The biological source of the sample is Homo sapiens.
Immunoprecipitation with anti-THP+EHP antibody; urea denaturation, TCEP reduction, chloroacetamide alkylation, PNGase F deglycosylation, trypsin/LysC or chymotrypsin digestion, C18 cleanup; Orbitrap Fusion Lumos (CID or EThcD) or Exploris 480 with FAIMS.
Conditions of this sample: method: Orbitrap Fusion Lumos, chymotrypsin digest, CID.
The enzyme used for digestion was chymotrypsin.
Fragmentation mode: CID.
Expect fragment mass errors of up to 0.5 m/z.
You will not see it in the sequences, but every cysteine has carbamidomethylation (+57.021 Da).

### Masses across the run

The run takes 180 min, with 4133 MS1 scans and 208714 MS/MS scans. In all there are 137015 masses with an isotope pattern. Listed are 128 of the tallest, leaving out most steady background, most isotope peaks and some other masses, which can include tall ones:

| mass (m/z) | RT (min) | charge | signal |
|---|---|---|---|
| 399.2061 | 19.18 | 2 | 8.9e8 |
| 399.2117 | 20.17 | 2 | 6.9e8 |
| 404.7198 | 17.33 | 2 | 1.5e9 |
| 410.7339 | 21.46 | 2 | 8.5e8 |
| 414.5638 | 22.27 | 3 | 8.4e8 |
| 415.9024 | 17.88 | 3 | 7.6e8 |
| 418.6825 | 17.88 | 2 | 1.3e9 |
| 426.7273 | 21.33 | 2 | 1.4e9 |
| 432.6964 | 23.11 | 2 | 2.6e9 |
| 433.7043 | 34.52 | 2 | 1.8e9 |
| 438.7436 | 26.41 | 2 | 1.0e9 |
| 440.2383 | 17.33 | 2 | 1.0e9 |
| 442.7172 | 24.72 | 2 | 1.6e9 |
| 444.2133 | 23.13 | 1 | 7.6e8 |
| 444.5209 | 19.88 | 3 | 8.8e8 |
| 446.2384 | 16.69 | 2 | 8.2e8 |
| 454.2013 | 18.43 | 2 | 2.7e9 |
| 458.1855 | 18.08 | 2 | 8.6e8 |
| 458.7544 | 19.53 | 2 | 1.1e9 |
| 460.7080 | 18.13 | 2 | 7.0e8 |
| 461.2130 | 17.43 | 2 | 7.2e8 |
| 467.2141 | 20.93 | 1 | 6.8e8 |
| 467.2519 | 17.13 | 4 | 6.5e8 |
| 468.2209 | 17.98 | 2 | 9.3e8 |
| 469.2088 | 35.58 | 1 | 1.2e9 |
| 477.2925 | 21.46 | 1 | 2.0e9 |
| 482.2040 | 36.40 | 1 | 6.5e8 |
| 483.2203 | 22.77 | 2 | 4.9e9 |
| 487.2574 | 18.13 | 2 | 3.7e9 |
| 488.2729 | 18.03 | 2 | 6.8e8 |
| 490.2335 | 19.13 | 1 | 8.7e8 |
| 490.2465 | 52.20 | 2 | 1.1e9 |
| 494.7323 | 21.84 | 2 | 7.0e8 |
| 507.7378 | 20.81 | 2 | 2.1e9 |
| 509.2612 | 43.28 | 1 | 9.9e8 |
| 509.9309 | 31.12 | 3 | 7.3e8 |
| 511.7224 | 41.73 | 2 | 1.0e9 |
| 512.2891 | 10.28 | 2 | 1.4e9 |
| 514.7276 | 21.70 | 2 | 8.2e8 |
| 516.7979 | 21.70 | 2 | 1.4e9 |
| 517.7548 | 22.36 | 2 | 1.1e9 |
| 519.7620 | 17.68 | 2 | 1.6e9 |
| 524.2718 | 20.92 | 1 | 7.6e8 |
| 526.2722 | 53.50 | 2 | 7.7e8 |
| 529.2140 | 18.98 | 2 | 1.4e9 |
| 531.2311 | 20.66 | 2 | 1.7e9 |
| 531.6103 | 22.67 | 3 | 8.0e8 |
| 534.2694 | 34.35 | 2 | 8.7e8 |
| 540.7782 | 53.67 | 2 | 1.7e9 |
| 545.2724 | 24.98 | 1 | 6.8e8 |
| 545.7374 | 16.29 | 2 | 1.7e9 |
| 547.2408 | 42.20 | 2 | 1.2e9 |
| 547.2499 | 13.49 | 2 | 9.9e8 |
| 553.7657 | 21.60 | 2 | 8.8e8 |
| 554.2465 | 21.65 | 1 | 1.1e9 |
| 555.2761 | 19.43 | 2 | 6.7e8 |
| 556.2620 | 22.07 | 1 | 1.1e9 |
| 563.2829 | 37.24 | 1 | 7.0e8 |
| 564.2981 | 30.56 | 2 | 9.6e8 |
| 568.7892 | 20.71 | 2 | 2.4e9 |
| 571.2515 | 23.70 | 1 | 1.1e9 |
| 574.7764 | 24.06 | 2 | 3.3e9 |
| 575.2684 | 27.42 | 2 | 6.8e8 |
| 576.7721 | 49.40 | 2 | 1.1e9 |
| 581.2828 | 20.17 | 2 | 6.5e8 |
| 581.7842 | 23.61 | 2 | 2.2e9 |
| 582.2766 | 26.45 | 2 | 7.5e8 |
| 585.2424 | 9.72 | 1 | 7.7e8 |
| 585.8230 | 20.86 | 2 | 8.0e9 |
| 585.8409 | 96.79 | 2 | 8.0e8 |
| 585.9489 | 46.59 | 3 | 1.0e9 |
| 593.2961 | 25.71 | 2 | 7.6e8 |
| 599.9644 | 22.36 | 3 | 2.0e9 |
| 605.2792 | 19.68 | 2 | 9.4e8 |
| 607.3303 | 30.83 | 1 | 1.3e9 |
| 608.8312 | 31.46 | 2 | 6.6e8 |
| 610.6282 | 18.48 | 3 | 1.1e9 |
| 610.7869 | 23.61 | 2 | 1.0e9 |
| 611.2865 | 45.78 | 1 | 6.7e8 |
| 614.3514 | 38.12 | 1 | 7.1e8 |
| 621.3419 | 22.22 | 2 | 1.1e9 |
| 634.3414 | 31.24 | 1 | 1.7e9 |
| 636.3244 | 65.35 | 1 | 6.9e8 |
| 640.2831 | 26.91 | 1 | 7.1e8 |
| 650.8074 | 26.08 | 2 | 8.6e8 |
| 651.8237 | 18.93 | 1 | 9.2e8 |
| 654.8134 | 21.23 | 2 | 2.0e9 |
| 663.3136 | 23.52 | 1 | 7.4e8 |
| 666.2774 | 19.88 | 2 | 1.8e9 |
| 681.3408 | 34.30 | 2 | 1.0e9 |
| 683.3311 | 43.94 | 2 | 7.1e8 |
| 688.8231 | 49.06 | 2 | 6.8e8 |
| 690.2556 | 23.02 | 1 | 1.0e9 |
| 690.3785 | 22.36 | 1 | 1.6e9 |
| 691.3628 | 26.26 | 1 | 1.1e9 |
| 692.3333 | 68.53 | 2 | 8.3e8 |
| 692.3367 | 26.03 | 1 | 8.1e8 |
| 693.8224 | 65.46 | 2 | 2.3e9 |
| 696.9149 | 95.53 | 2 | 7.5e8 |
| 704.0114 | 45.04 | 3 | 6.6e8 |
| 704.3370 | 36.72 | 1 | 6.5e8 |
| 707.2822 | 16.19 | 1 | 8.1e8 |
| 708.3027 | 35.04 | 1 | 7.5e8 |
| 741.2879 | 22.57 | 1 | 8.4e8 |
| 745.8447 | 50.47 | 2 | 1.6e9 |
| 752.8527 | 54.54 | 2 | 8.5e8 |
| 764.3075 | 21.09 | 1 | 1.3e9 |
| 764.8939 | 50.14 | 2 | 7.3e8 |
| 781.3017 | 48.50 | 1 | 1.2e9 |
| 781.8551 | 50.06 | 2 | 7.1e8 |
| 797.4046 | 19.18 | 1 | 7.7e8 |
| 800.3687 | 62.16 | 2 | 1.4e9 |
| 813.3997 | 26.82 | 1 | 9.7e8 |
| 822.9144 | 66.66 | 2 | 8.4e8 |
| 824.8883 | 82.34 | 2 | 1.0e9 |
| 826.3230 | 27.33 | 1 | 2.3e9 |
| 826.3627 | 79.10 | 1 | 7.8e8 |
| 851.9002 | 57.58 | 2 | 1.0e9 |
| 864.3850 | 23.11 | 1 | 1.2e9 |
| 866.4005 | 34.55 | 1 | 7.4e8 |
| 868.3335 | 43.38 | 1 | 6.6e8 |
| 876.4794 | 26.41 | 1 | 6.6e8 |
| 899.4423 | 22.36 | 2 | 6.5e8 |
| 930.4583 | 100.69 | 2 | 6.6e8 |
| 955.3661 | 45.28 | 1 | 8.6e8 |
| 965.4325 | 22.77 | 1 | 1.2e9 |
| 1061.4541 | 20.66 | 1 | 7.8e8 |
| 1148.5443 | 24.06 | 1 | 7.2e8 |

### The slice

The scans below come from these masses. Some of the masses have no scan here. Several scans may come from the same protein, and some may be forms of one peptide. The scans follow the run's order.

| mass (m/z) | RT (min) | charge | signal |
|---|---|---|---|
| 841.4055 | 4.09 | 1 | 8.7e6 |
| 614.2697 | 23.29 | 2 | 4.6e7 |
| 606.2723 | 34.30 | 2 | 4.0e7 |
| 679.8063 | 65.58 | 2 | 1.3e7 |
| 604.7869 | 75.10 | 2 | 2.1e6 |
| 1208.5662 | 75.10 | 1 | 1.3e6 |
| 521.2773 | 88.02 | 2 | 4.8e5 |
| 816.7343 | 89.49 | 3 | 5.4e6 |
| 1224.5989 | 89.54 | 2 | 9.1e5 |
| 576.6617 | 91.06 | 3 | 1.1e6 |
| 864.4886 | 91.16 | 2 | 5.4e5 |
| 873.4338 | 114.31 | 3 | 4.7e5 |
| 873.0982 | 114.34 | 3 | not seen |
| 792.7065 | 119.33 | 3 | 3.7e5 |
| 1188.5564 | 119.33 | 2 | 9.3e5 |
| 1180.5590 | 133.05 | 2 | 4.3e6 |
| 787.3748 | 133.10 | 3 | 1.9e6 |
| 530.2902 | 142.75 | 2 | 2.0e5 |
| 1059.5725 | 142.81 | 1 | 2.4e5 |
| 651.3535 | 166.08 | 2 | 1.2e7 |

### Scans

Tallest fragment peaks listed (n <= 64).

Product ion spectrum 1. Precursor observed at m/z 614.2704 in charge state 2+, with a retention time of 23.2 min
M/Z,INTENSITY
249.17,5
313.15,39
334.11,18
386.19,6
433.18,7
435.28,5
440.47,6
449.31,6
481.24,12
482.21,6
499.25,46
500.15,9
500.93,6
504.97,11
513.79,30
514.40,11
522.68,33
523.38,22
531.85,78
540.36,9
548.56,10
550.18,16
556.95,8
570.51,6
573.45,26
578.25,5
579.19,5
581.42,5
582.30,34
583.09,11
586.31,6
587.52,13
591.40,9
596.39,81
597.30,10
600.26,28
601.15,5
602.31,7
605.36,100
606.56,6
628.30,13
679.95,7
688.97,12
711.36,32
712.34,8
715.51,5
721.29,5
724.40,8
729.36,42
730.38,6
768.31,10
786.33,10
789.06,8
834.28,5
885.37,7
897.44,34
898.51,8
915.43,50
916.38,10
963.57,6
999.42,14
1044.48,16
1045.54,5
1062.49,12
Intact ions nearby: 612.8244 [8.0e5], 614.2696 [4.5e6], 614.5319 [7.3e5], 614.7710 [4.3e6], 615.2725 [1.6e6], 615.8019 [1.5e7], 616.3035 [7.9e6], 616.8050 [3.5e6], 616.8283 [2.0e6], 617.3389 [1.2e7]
First choice: EVNRETGEM[+15.9949]F
Posterior probability: 0.99
Alternatives: none found
From: Protocadherin gamma-C3 (PCDHGC3, Q9UN70)
Explained peaks: y2 at 313.15, b4-H2O or y4-H2O at 481.24, y4 or b4 at 499.25, b9^2 at 531.85, y5 at 600.26, y5 13C at 601.15, prec-H2O^2 at 605.36, b5 at 628.30, b6-H2O at 711.36, y6 or b6 at 729.36, b7-H2O at 768.31, b7 at 786.33, y7 at 885.37, b8-H2O at 897.44, b8 at 915.43, b8 13C at 916.38, y8 at 999.42, b9-H2O at 1044.48, b9 at 1062.49

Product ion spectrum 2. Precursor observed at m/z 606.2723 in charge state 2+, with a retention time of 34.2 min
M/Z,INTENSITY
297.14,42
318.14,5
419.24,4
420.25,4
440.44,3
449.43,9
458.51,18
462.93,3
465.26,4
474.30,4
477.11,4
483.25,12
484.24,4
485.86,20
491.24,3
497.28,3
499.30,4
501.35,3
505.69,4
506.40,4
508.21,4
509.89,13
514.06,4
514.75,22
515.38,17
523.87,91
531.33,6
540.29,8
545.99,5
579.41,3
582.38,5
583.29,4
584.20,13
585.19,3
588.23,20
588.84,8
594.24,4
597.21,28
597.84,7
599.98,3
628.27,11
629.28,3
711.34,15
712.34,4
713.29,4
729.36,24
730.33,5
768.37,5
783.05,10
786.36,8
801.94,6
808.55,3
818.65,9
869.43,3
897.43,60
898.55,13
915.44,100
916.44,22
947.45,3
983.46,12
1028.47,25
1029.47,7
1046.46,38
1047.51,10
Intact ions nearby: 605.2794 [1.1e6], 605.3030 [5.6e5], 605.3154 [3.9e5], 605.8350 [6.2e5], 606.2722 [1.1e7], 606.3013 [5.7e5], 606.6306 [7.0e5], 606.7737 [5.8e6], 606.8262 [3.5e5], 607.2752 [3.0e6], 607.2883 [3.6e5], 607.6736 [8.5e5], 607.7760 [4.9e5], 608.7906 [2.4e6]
Against scan 1, the neutral mass is about 16.00 Da lighter. Shared peaks include that scan's b5, b7 and b8. Moved by the same mass, divided by the ion's charge: that scan's b9 to 1046.46, b9^2 to 523.87, y2 to 297.14, y5 to 584.20, y7 to 869.43.
First choice: EVNRETGEMF
Posterior probability: 0.99
Alternatives: none found
From: Protocadherin gamma-C3 (PCDHGC3, Q9UN70)
Explained peaks: y2 at 297.14, y4-H2O at 465.26, y4 at 483.25, y4 13C at 484.24, b4 at 499.30, b9^2 at 523.87, y5 at 584.20, y5 13C at 585.19, prec-H2O^2 at 597.21, b5 at 628.27, b5 13C at 629.28, b6-H2O at 711.34, y6 at 713.29, b6 at 729.36, b6 13C at 730.33, b7-H2O at 768.37, b7 at 786.36, y7 at 869.43, b8-H2O at 897.43, b8-H2O 13C at 898.55, b8 at 915.44, b8 13C at 916.44, y8 at 983.46, b9-H2O at 1028.47, b9 at 1046.46, b9 13C at 1047.51

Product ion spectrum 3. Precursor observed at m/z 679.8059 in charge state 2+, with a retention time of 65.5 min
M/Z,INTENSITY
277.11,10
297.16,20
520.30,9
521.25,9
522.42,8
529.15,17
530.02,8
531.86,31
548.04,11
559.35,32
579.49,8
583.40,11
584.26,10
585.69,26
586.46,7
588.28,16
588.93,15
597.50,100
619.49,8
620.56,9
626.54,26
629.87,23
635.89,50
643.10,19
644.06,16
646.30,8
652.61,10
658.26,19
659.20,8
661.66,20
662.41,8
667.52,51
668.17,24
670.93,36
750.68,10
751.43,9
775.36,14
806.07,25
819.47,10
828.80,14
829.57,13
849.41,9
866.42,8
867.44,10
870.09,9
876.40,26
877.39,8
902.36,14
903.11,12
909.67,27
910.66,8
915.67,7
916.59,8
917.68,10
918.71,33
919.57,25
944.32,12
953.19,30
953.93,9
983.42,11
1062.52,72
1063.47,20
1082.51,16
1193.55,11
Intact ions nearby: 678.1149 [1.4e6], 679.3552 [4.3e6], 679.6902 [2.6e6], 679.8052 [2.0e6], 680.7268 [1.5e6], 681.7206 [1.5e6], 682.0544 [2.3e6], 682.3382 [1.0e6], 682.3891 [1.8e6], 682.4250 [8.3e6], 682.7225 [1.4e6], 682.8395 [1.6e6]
Against scan 2, the neutral mass is about 147.07 Da heavier. The peaks in common include scan 2's y2 and y8. Moved by the same mass: scan 2's b4 to 646.30 (b5 here), b5 to 775.36 (b6 here), b6 to 876.40 (b7 here), b8 to 1062.52 (b9 here), b9 to 1193.55 (b10 here).
First choice: FEVNRETGEMF
Posterior probability: 0.99
Alternatives: none found
From: Protocadherin gamma-C3 (PCDHGC3, Q9UN70)
Explained peaks: b2 at 277.11, y2 at 297.16, b9^2 at 531.86, b10^2 or y10-H2O^2 at 597.50, b5 at 646.30, prec-H2O^2 at 670.93, b6 at 775.36, b7 at 876.40, b7 13C at 877.39, b8-H2O at 915.67, y8 at 983.42, b9 at 1062.52, b9 13C at 1063.47, y9 at 1082.51, b10 at 1193.55

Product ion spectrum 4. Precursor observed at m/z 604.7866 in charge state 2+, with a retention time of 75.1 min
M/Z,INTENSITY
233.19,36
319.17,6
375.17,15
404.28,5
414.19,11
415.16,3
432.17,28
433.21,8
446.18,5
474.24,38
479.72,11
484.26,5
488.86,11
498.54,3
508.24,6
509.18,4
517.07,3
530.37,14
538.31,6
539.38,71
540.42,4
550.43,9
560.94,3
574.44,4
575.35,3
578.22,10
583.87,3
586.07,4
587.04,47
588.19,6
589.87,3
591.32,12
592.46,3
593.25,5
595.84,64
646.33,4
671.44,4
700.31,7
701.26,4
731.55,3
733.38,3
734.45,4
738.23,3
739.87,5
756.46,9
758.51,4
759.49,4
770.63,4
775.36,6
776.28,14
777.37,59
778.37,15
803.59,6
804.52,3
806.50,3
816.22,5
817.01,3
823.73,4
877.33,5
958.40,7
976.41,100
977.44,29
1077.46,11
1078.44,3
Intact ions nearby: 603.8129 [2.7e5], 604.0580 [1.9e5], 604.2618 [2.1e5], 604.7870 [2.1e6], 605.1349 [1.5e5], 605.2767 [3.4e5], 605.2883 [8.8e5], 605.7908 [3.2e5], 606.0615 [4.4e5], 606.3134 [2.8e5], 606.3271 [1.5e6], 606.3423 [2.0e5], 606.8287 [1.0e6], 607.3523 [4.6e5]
First choice: CGTLPSCTVTL
Posterior probability: 0.99
Alternatives: none found
From: Protocadherin gamma-C3 (PCDHGC3, Q9UN70)
Explained peaks: y2 at 233.19, b3 at 319.17, a4 at 404.28, b4-H2O at 414.19, b4-H2O 13C at 415.16, b4 at 432.17, y4 at 433.21, y5 at 593.25, prec-H2O^2 at 595.84, b7 at 776.28, y7 at 777.37, y7 13C at 778.37, b8 at 877.33, b9-H2O at 958.40, b9 at 976.41, b9 13C at 977.44, b10 at 1077.46, b10 13C at 1078.44

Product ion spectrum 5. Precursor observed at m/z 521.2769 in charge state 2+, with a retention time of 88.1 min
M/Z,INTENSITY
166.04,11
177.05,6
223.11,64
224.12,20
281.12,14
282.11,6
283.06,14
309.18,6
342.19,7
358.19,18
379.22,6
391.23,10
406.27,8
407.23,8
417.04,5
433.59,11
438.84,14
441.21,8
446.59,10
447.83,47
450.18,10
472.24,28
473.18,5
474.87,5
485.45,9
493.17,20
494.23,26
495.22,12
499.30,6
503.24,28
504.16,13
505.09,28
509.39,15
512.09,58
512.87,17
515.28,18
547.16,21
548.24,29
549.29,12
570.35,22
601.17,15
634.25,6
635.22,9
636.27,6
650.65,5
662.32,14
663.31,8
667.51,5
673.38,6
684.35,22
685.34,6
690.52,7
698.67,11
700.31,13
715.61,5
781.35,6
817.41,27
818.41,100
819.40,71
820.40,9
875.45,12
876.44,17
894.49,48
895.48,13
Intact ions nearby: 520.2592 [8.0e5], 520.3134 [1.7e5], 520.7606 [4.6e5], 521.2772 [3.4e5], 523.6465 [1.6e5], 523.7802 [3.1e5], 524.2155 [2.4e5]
First choice: ELVVENPLE
Posterior probability: 0.99
Alternatives: none found
From: Protocadherin gamma-C3 (PCDHGC3, Q9UN70)
Explained peaks: b3 at 342.19, y3 at 358.19, b4 at 441.21, y4 at 472.24, y4 13C at 473.18, prec-H2O^2 at 512.09, b5 at 570.35, y5 at 601.17, b6 at 684.35, b6 13C at 685.34, y6 at 700.31, b8-H2O at 876.44, b8 at 894.49

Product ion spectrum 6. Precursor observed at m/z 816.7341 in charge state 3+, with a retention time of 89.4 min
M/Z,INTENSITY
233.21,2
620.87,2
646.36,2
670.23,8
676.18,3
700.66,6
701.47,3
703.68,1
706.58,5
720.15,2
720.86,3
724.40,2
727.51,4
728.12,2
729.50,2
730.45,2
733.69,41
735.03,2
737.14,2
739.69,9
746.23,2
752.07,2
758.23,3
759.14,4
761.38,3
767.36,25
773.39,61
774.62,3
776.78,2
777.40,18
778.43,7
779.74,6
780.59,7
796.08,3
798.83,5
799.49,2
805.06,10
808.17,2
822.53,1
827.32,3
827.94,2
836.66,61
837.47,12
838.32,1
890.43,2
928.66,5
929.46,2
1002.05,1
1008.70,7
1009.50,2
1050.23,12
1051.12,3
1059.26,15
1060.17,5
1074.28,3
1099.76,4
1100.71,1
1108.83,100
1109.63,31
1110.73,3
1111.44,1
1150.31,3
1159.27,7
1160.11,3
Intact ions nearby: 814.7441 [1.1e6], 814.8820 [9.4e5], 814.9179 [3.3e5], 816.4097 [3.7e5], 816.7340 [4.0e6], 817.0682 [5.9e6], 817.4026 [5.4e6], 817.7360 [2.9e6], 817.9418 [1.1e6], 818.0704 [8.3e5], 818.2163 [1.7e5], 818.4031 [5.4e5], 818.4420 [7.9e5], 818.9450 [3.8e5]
First choice: VNDRLDREELCGTLPSCTVTL
Posterior probability: 0.99
Alternatives: none found
From: Protocadherin gamma-C3 (PCDHGC3, Q9UN70)
Explained peaks: b12^2 at 729.50, b19^3 at 739.69, b20-H2O^3 or b20-NH3^3 at 767.36, b20^3 at 773.39, y7 at 777.40, y7 13C at 778.43, b14^2 at 836.66, y8 at 890.43, b16^2 at 928.66, b17^2 at 1008.70, b18-H2O^2 at 1050.23, b18^2 at 1059.26, b19^2 at 1108.83, b20^2 at 1159.27

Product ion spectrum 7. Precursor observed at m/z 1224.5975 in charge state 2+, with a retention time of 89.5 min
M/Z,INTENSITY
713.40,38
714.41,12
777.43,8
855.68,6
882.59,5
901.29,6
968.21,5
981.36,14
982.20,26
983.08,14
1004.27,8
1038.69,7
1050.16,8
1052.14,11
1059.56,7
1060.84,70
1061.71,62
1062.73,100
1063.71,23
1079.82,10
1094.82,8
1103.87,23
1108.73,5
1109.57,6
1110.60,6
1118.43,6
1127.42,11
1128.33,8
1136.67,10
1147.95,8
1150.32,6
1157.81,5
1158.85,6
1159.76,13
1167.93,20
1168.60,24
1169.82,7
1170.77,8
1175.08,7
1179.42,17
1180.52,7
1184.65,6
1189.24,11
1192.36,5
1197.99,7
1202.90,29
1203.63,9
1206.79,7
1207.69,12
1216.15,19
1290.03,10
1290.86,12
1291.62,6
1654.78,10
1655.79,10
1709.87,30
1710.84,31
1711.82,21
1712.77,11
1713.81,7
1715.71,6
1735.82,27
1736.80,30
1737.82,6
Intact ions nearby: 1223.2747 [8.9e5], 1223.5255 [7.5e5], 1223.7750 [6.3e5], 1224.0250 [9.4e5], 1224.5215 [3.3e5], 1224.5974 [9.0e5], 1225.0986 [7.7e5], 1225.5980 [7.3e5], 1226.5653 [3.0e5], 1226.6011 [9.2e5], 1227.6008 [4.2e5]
First choice: VNDRLDREELCGTLPSCTVTL
Posterior probability: 0.90
Alternatives: none found
From: Protocadherin gamma-C3 (PCDHGC3, Q9UN70)
Explained peaks: b6 at 713.40, b6 13C at 714.41, y7 at 777.43, b8-NH3 at 981.36, y18^2 at 1060.84, b9-H2O at 1109.57, b9 at 1127.42, b9 13C at 1128.33, y20^2 at 1175.08, b14-NH3 at 1654.78, b14-NH3 13C at 1655.79, y15 at 1735.82, y15 13C at 1736.80

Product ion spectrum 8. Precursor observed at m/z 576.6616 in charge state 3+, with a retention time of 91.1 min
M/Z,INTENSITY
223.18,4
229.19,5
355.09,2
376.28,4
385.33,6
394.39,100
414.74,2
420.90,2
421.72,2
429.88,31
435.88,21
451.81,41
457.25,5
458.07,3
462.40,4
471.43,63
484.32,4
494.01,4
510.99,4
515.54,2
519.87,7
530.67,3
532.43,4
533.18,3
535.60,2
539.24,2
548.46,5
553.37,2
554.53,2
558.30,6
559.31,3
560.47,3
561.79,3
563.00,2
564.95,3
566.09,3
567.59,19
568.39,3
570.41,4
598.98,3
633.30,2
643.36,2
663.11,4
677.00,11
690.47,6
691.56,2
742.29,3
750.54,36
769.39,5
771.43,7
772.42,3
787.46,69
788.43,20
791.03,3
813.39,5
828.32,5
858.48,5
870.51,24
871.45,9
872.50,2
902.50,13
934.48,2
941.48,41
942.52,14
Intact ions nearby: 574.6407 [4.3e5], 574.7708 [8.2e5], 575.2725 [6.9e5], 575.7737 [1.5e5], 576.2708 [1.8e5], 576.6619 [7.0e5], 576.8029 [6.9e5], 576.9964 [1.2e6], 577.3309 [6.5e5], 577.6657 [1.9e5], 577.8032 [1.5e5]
First choice: KLEISEAVAPGTRFPL
Posterior probability: 0.99
Alternatives: none found
From: Protocadherin gamma-C3 (PCDHGC3, Q9UN70)
Explained peaks: y2 at 229.19, y3 at 376.28, y7^2 at 394.39, y8^2 at 429.88, b8^2 at 435.88, b13^3 at 451.81, b9^2 at 471.43, b4 at 484.32, b10^2 at 519.87, b11^2 at 548.46, b5-H2O at 553.37, b12^2 at 598.98, y5 at 633.30, b13^2 at 677.00, y6 at 690.47, y6 13C at 691.56, b14^2 at 750.54, b7 at 771.43, b7 13C at 772.42, y7 at 787.46, y7 13C at 788.43, y8 at 858.48, b8 at 870.51, b8 13C at 871.45, b9 at 941.48, b9 13C at 942.52

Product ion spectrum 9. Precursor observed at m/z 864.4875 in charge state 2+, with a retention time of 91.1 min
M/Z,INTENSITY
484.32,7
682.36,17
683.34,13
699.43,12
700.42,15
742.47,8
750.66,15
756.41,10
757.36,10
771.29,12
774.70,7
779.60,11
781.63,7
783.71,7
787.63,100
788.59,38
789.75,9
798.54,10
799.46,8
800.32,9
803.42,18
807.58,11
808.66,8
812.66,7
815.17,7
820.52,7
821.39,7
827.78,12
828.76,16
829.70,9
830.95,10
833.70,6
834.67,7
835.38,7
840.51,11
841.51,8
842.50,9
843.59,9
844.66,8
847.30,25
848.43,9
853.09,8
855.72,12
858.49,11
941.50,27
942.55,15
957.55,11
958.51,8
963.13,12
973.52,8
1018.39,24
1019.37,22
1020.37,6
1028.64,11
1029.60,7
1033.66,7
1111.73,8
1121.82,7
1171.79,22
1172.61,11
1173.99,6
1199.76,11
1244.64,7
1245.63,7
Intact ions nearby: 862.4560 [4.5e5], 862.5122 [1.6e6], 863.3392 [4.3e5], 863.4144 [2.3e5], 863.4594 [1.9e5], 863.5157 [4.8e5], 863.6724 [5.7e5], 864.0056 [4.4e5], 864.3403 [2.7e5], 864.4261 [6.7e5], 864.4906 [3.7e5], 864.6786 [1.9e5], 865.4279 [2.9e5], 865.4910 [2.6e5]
Same neutral mass as scan 8, in a different charge state and at about the same time. Recurring here: that scan's b4, b9, y7 and y8.
First choice: KLEISEAVAPGTRFPL
Posterior probability: 0.99
Alternatives: none found
From: Protocadherin gamma-C3 (PCDHGC3, Q9UN70)
Explained peaks: b4 at 484.32, b6-H2O at 682.36, b6 at 700.42, y7 at 787.63, y7 13C at 788.59, y8-H2O at 840.51, a8 at 842.50, prec-H2O^2 at 855.72, y8 at 858.49, b9 at 941.50, b9 13C at 942.55, y9 at 957.55, y9 13C at 958.51, y10 at 1028.64, y10 13C at 1029.60, y12 at 1244.64, y12 13C at 1245.63

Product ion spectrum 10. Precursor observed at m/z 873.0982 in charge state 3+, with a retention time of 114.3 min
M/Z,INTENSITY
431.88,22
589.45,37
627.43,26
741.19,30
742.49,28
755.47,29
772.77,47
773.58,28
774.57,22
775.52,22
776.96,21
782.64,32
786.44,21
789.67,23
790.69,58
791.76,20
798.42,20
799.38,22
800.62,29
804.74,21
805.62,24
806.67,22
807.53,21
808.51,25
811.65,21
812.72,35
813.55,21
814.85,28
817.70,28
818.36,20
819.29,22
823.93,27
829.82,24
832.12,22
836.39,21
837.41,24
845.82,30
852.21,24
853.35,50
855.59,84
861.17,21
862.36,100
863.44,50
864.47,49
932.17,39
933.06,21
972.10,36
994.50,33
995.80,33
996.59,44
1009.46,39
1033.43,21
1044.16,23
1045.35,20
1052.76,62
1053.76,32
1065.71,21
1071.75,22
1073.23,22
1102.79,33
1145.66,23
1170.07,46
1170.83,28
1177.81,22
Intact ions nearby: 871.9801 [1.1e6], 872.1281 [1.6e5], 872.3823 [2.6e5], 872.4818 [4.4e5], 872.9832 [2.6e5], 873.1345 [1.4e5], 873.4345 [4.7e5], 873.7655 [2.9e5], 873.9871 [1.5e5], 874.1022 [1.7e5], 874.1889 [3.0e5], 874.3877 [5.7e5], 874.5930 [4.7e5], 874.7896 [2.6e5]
First choice: SVEVVIQDINDNNPAFPTQEM[+15.9949]KL
Posterior probability: 0.90
Alternatives: none found
From: Protocadherin gamma-C3 (PCDHGC3, Q9UN70)
Explained peaks: y7^2 at 431.88, y10^2 at 589.45, b6 at 627.43, b7 at 755.47, y14^2 at 817.70, y7 at 862.36, y7 13C at 863.44, y16^2 at 932.17, y17^2 at 995.80, y8 at 1009.46, y18^2 at 1052.76

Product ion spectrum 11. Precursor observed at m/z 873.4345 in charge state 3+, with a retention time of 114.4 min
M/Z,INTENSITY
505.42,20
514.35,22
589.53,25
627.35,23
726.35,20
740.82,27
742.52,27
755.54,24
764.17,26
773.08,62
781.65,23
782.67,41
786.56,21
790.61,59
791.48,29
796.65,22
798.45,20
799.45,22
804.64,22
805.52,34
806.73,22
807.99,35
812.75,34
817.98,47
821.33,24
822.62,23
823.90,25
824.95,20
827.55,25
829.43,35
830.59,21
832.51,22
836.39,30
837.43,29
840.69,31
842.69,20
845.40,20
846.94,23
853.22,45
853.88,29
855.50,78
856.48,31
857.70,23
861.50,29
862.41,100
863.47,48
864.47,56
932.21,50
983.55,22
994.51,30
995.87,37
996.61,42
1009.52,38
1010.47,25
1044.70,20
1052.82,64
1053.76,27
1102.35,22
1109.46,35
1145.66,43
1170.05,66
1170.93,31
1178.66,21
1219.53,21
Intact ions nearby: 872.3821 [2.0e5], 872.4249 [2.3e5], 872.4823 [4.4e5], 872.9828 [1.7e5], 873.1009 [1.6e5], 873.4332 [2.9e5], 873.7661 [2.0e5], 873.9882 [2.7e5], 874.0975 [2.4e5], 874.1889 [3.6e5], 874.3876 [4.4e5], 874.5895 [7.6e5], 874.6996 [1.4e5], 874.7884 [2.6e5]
First choice: SVEVVIQDINDNNPAFPTQEM[+15.9949]KL via the M+1 peak
Posterior probability: 0.85
Alternatives: none found
From: Protocadherin gamma-C3 (PCDHGC3, Q9UN70)
Explained peaks: y8^2 at 505.42, b5 at 514.35, y10^2 at 589.53, b6 at 627.35, b7 at 755.54, y14^2 at 817.98, y7-NH3 at 845.40, y7 at 862.41, y7 13C at 863.47, y16^2 at 932.21, b9 at 983.55, y17^2 at 995.87, y8 at 1009.52, y8 13C at 1010.47, y18^2 at 1052.82, y19^2 at 1102.35

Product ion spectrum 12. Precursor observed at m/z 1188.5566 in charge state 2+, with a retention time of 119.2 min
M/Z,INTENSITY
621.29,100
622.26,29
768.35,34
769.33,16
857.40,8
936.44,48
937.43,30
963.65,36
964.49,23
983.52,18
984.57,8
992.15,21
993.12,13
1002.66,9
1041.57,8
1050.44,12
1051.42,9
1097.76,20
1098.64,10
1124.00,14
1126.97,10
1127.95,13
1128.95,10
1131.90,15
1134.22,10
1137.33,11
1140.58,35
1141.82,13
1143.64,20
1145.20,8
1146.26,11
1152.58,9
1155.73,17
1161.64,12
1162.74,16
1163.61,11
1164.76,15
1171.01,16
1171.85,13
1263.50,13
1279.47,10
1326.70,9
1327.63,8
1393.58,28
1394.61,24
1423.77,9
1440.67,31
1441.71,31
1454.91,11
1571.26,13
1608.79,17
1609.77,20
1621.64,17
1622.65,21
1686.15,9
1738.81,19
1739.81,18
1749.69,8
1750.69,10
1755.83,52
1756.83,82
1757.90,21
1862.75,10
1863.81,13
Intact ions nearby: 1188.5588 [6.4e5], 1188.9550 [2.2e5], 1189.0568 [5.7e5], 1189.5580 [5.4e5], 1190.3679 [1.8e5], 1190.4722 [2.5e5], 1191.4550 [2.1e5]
First choice: SVEVVIQDINDNNPAFPTQEM[+15.9949]
Posterior probability: 0.98
Alternatives: none found
From: Protocadherin gamma-C3 (PCDHGC3, Q9UN70)
Explained peaks: y5 at 621.29, y5 13C at 622.26, y6 at 768.35, y6 13C at 769.33, y8 at 936.44, y8 13C at 937.43, b9 at 983.52, b9 13C at 984.57, y9 at 1050.44, y9 13C at 1051.42, y11 at 1279.47, b12 at 1326.70, b12 13C at 1327.63, y12 at 1393.58, y12 13C at 1394.61, b13-NH3 at 1423.77, b13 at 1440.67, b13 13C at 1441.71, b15 at 1608.79, b15 13C at 1609.77, y14 at 1621.64, y14 13C at 1622.65, b16-NH3 at 1738.81, b16-NH3 13C at 1739.81, y15 at 1749.69, y15 13C at 1750.69, b16 at 1755.83, y16 at 1862.75, y16 13C at 1863.81

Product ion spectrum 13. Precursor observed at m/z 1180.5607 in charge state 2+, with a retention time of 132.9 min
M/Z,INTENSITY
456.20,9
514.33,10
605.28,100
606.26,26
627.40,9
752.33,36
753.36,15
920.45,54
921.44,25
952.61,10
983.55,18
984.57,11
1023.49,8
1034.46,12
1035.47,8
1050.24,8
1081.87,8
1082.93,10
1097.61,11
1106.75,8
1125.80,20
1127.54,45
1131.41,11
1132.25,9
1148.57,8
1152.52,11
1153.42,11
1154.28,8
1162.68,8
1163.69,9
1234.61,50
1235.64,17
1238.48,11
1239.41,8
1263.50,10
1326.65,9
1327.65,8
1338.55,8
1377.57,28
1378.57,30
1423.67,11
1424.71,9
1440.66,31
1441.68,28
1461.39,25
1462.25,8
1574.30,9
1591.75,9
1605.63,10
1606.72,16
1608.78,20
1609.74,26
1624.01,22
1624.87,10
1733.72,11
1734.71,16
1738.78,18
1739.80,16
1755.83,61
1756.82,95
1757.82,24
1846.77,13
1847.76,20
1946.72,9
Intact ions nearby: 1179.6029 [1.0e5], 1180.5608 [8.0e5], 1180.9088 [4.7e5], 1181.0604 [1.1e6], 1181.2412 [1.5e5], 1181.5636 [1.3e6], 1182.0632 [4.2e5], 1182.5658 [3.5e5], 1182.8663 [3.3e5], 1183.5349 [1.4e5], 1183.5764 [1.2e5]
Against scan 12, this peptide measures about 15.99 Da lighter. Shared peaks include scan 12's b9, b12, b13, b15 and b16. Moved by the same mass: that scan's y5 to 605.28, y6 to 752.33, y8 to 920.45, y9 to 1034.46, y11 to 1263.50.
First choice: SVEVVIQDINDNNPAFPTQEM
Posterior probability: 0.99
Alternatives: none found
From: Protocadherin gamma-C3 (PCDHGC3, Q9UN70)
Explained peaks: b5 at 514.33, y5 at 605.28, y5 13C at 606.26, b6 at 627.40, y6 at 752.33, y6 13C at 753.36, y8 at 920.45, y8 13C at 921.44, b9 at 983.55, b9 13C at 984.57, y9 at 1034.46, y9 13C at 1035.47, b10 at 1097.61, y10 at 1148.57, y11 at 1263.50, b12 at 1326.65, b12 13C at 1327.65, y12 at 1377.57, y12 13C at 1378.57, b13-NH3 at 1423.67, b13-NH3 13C at 1424.71, b13 at 1440.66, b13 13C at 1441.68, b15-NH3 at 1591.75, y14 at 1605.63, b15 at 1608.78, y15 at 1733.72, b16-NH3 at 1738.78, b16-NH3 13C at 1739.80, b16 at 1755.83, y16 at 1846.77

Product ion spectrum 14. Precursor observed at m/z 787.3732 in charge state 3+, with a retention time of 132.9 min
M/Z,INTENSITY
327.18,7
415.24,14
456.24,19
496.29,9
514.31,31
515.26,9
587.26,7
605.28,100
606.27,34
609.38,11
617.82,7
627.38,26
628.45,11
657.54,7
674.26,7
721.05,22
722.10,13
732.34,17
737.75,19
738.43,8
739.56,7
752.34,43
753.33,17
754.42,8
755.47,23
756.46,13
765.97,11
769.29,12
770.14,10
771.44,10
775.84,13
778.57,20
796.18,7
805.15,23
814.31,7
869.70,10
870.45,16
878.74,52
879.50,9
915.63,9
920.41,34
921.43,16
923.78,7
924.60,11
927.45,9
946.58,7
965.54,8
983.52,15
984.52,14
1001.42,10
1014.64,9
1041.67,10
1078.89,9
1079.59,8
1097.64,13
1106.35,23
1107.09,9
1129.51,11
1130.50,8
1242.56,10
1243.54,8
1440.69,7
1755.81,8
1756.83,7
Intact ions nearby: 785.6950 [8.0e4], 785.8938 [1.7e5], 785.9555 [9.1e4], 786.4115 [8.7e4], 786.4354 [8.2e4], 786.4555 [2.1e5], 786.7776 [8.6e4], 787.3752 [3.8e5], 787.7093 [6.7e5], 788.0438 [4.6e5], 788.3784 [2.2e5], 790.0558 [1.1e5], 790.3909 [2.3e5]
Same neutral mass as scan 13, at another charge and at about the same time. The peaks in common include that scan's b6, b9, b10, b13, b16, y5, y6 and y8.
First choice: SVEVVIQDINDNNPAFPTQEM
Posterior probability: 0.99
Alternatives: none found
From: Protocadherin gamma-C3 (PCDHGC3, Q9UN70)
Explained peaks: b4 at 415.24, b5-H2O at 496.29, b5 at 514.31, b5 13C at 515.26, y5-H2O at 587.26, y5 at 605.28, y5 13C at 606.27, b6-H2O at 609.38, b6 at 627.38, b6 13C at 628.45, b13^2 at 721.05, b7-NH3 at 738.43, y6 at 752.34, y6 13C at 753.33, b7 at 755.47, b7 13C at 756.46, b14^2 at 769.29, b15-H2O^2 at 796.18, b15^2 at 805.15, b16-H2O^2 at 869.70, b8 at 870.45, b16^2 at 878.74, y8 at 920.41, y8 13C at 921.43, b17^2 at 927.45, b9-H2O at 965.54, b9 at 983.52, b19^2 at 1041.67, b10-H2O at 1079.59, b10 at 1097.64, b20^2 at 1106.35, b13 at 1440.69, b16 at 1755.81, b16 13C at 1756.83

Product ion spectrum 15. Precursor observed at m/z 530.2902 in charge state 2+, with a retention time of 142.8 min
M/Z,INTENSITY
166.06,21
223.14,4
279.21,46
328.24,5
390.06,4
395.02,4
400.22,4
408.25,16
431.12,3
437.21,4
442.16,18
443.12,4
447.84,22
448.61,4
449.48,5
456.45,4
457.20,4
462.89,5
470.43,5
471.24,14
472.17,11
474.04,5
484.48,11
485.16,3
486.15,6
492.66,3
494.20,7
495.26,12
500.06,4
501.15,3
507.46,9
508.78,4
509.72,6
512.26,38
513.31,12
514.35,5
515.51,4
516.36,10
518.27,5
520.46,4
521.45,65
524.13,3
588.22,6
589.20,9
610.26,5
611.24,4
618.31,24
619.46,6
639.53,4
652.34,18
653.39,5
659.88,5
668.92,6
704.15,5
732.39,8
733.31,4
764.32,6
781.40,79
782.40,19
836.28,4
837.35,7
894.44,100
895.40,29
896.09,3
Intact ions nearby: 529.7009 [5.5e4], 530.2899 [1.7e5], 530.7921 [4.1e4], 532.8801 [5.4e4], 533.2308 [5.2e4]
First choice: VVENPLELF
Posterior probability: 0.99
Alternatives: none found
From: Protocadherin gamma-C3 (PCDHGC3, Q9UN70)
Explained peaks: y1 at 166.06, y2 at 279.21, b3 at 328.24, y3 at 408.25, b4 at 442.16, b4 13C at 443.12, prec-H2O^2 at 521.45, y5 at 618.31, y5 13C at 619.46, b6 at 652.34, b6 13C at 653.39, y6 at 732.39, y6 13C at 733.31, b7-NH3 at 764.32, b7 at 781.40, b7 13C at 782.40, b8 at 894.44, b8 13C at 895.40

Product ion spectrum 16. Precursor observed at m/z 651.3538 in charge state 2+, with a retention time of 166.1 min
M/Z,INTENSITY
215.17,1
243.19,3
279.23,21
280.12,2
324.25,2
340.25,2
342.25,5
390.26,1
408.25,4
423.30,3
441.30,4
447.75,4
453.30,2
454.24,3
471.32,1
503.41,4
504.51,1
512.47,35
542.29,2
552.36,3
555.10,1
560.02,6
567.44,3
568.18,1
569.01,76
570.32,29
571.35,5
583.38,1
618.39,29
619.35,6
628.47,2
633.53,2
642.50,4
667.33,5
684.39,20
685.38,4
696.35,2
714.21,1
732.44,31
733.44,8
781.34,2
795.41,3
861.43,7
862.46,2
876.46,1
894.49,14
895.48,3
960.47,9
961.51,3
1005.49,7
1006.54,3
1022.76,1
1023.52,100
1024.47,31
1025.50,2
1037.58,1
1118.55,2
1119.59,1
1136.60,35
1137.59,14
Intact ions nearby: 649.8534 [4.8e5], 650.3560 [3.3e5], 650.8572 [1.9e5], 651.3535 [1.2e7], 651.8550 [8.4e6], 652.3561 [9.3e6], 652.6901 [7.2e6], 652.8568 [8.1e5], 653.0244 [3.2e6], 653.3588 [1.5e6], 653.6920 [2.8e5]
Relative to scan 15, this peptide measures about 242.13 Da heavier. The peaks in common include that scan's y2, y3, y5 and y6. Moved by the same mass: that scan's b3 to 570.32 (b5 here), b4 to 684.39 (b6 here), b6 to 894.49 (b8 here), b7 to 1023.52 (b9 here), b8 to 1136.60 (b10 here).
First choice: ELVVENPLELF
Posterior probability: 0.99
Alternatives: none found
From: Protocadherin gamma-C3 (PCDHGC3, Q9UN70)
Explained peaks: a2 at 215.17, b2 at 243.19, y2 at 279.23, b3-H2O at 324.25, b3 at 342.25, y3 at 408.25, b4-H2O at 423.30, b4 at 441.30, y4-H2O at 503.41, y4-H2O 13C at 504.51, b5-H2O at 552.36, b5 at 570.32, b5 13C at 571.35, y5 at 618.39, y5 13C at 619.35, prec-H2O^2 at 642.50, b6-NH3 at 667.33, b6 at 684.39, b6 13C at 685.38, y6 at 732.44, y6 13C at 733.44, y7 at 861.43, y7 13C at 862.46, b8 at 894.49, b8 13C at 895.48, y8 at 960.47, y8 13C at 961.51, b9-H2O at 1005.49, b9 at 1023.52, b9 13C at 1024.47, b10-H2O at 1118.55, b10 at 1136.60, b10 13C at 1137.59

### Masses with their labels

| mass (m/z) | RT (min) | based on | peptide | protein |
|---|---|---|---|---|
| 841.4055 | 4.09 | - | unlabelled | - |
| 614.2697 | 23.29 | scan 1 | EVNRETGEM[+15.9949]F | PCDHGC3 |
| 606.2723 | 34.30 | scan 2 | EVNRETGEMF | PCDHGC3 |
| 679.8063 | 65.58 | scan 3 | FEVNRETGEMF | PCDHGC3 |
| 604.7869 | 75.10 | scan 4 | CGTLPSCTVTL | PCDHGC3 |
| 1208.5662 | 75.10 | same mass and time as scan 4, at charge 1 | CGTLPSCTVTL | PCDHGC3 |
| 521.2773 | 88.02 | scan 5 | ELVVENPLE | PCDHGC3 |
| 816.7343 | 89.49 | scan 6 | VNDRLDREELCGTLPSCTVTL | PCDHGC3 |
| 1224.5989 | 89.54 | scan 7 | VNDRLDREELCGTLPSCTVTL | PCDHGC3 |
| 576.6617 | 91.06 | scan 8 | KLEISEAVAPGTRFPL | PCDHGC3 |
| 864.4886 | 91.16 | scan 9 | KLEISEAVAPGTRFPL | PCDHGC3 |
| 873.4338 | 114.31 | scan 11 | SVEVVIQDINDNNPAFPTQEM[+15.9949]KL via the M+1 peak | PCDHGC3 |
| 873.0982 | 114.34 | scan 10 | SVEVVIQDINDNNPAFPTQEM[+15.9949]KL | PCDHGC3 |
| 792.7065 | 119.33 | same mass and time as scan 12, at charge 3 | SVEVVIQDINDNNPAFPTQEM[+15.9949] | PCDHGC3 |
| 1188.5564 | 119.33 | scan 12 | SVEVVIQDINDNNPAFPTQEM[+15.9949] | PCDHGC3 |
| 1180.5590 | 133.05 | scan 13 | SVEVVIQDINDNNPAFPTQEM | PCDHGC3 |
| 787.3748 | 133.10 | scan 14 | SVEVVIQDINDNNPAFPTQEM | PCDHGC3 |
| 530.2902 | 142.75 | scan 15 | VVENPLELF | PCDHGC3 |
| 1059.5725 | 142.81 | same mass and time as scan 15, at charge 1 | VVENPLELF | PCDHGC3 |
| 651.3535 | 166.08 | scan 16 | ELVVENPLELF | PCDHGC3 |

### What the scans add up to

- Scans 1, 2, 3, 4, 5, 6, 7, 8, 9, 10, 11, 12, 13, 14, 15 and 16: 10 peptides of Protocadherin gamma-C3 (PCDHGC3, Q9UN70). These scans cover residues 77-156 of its 934 residues.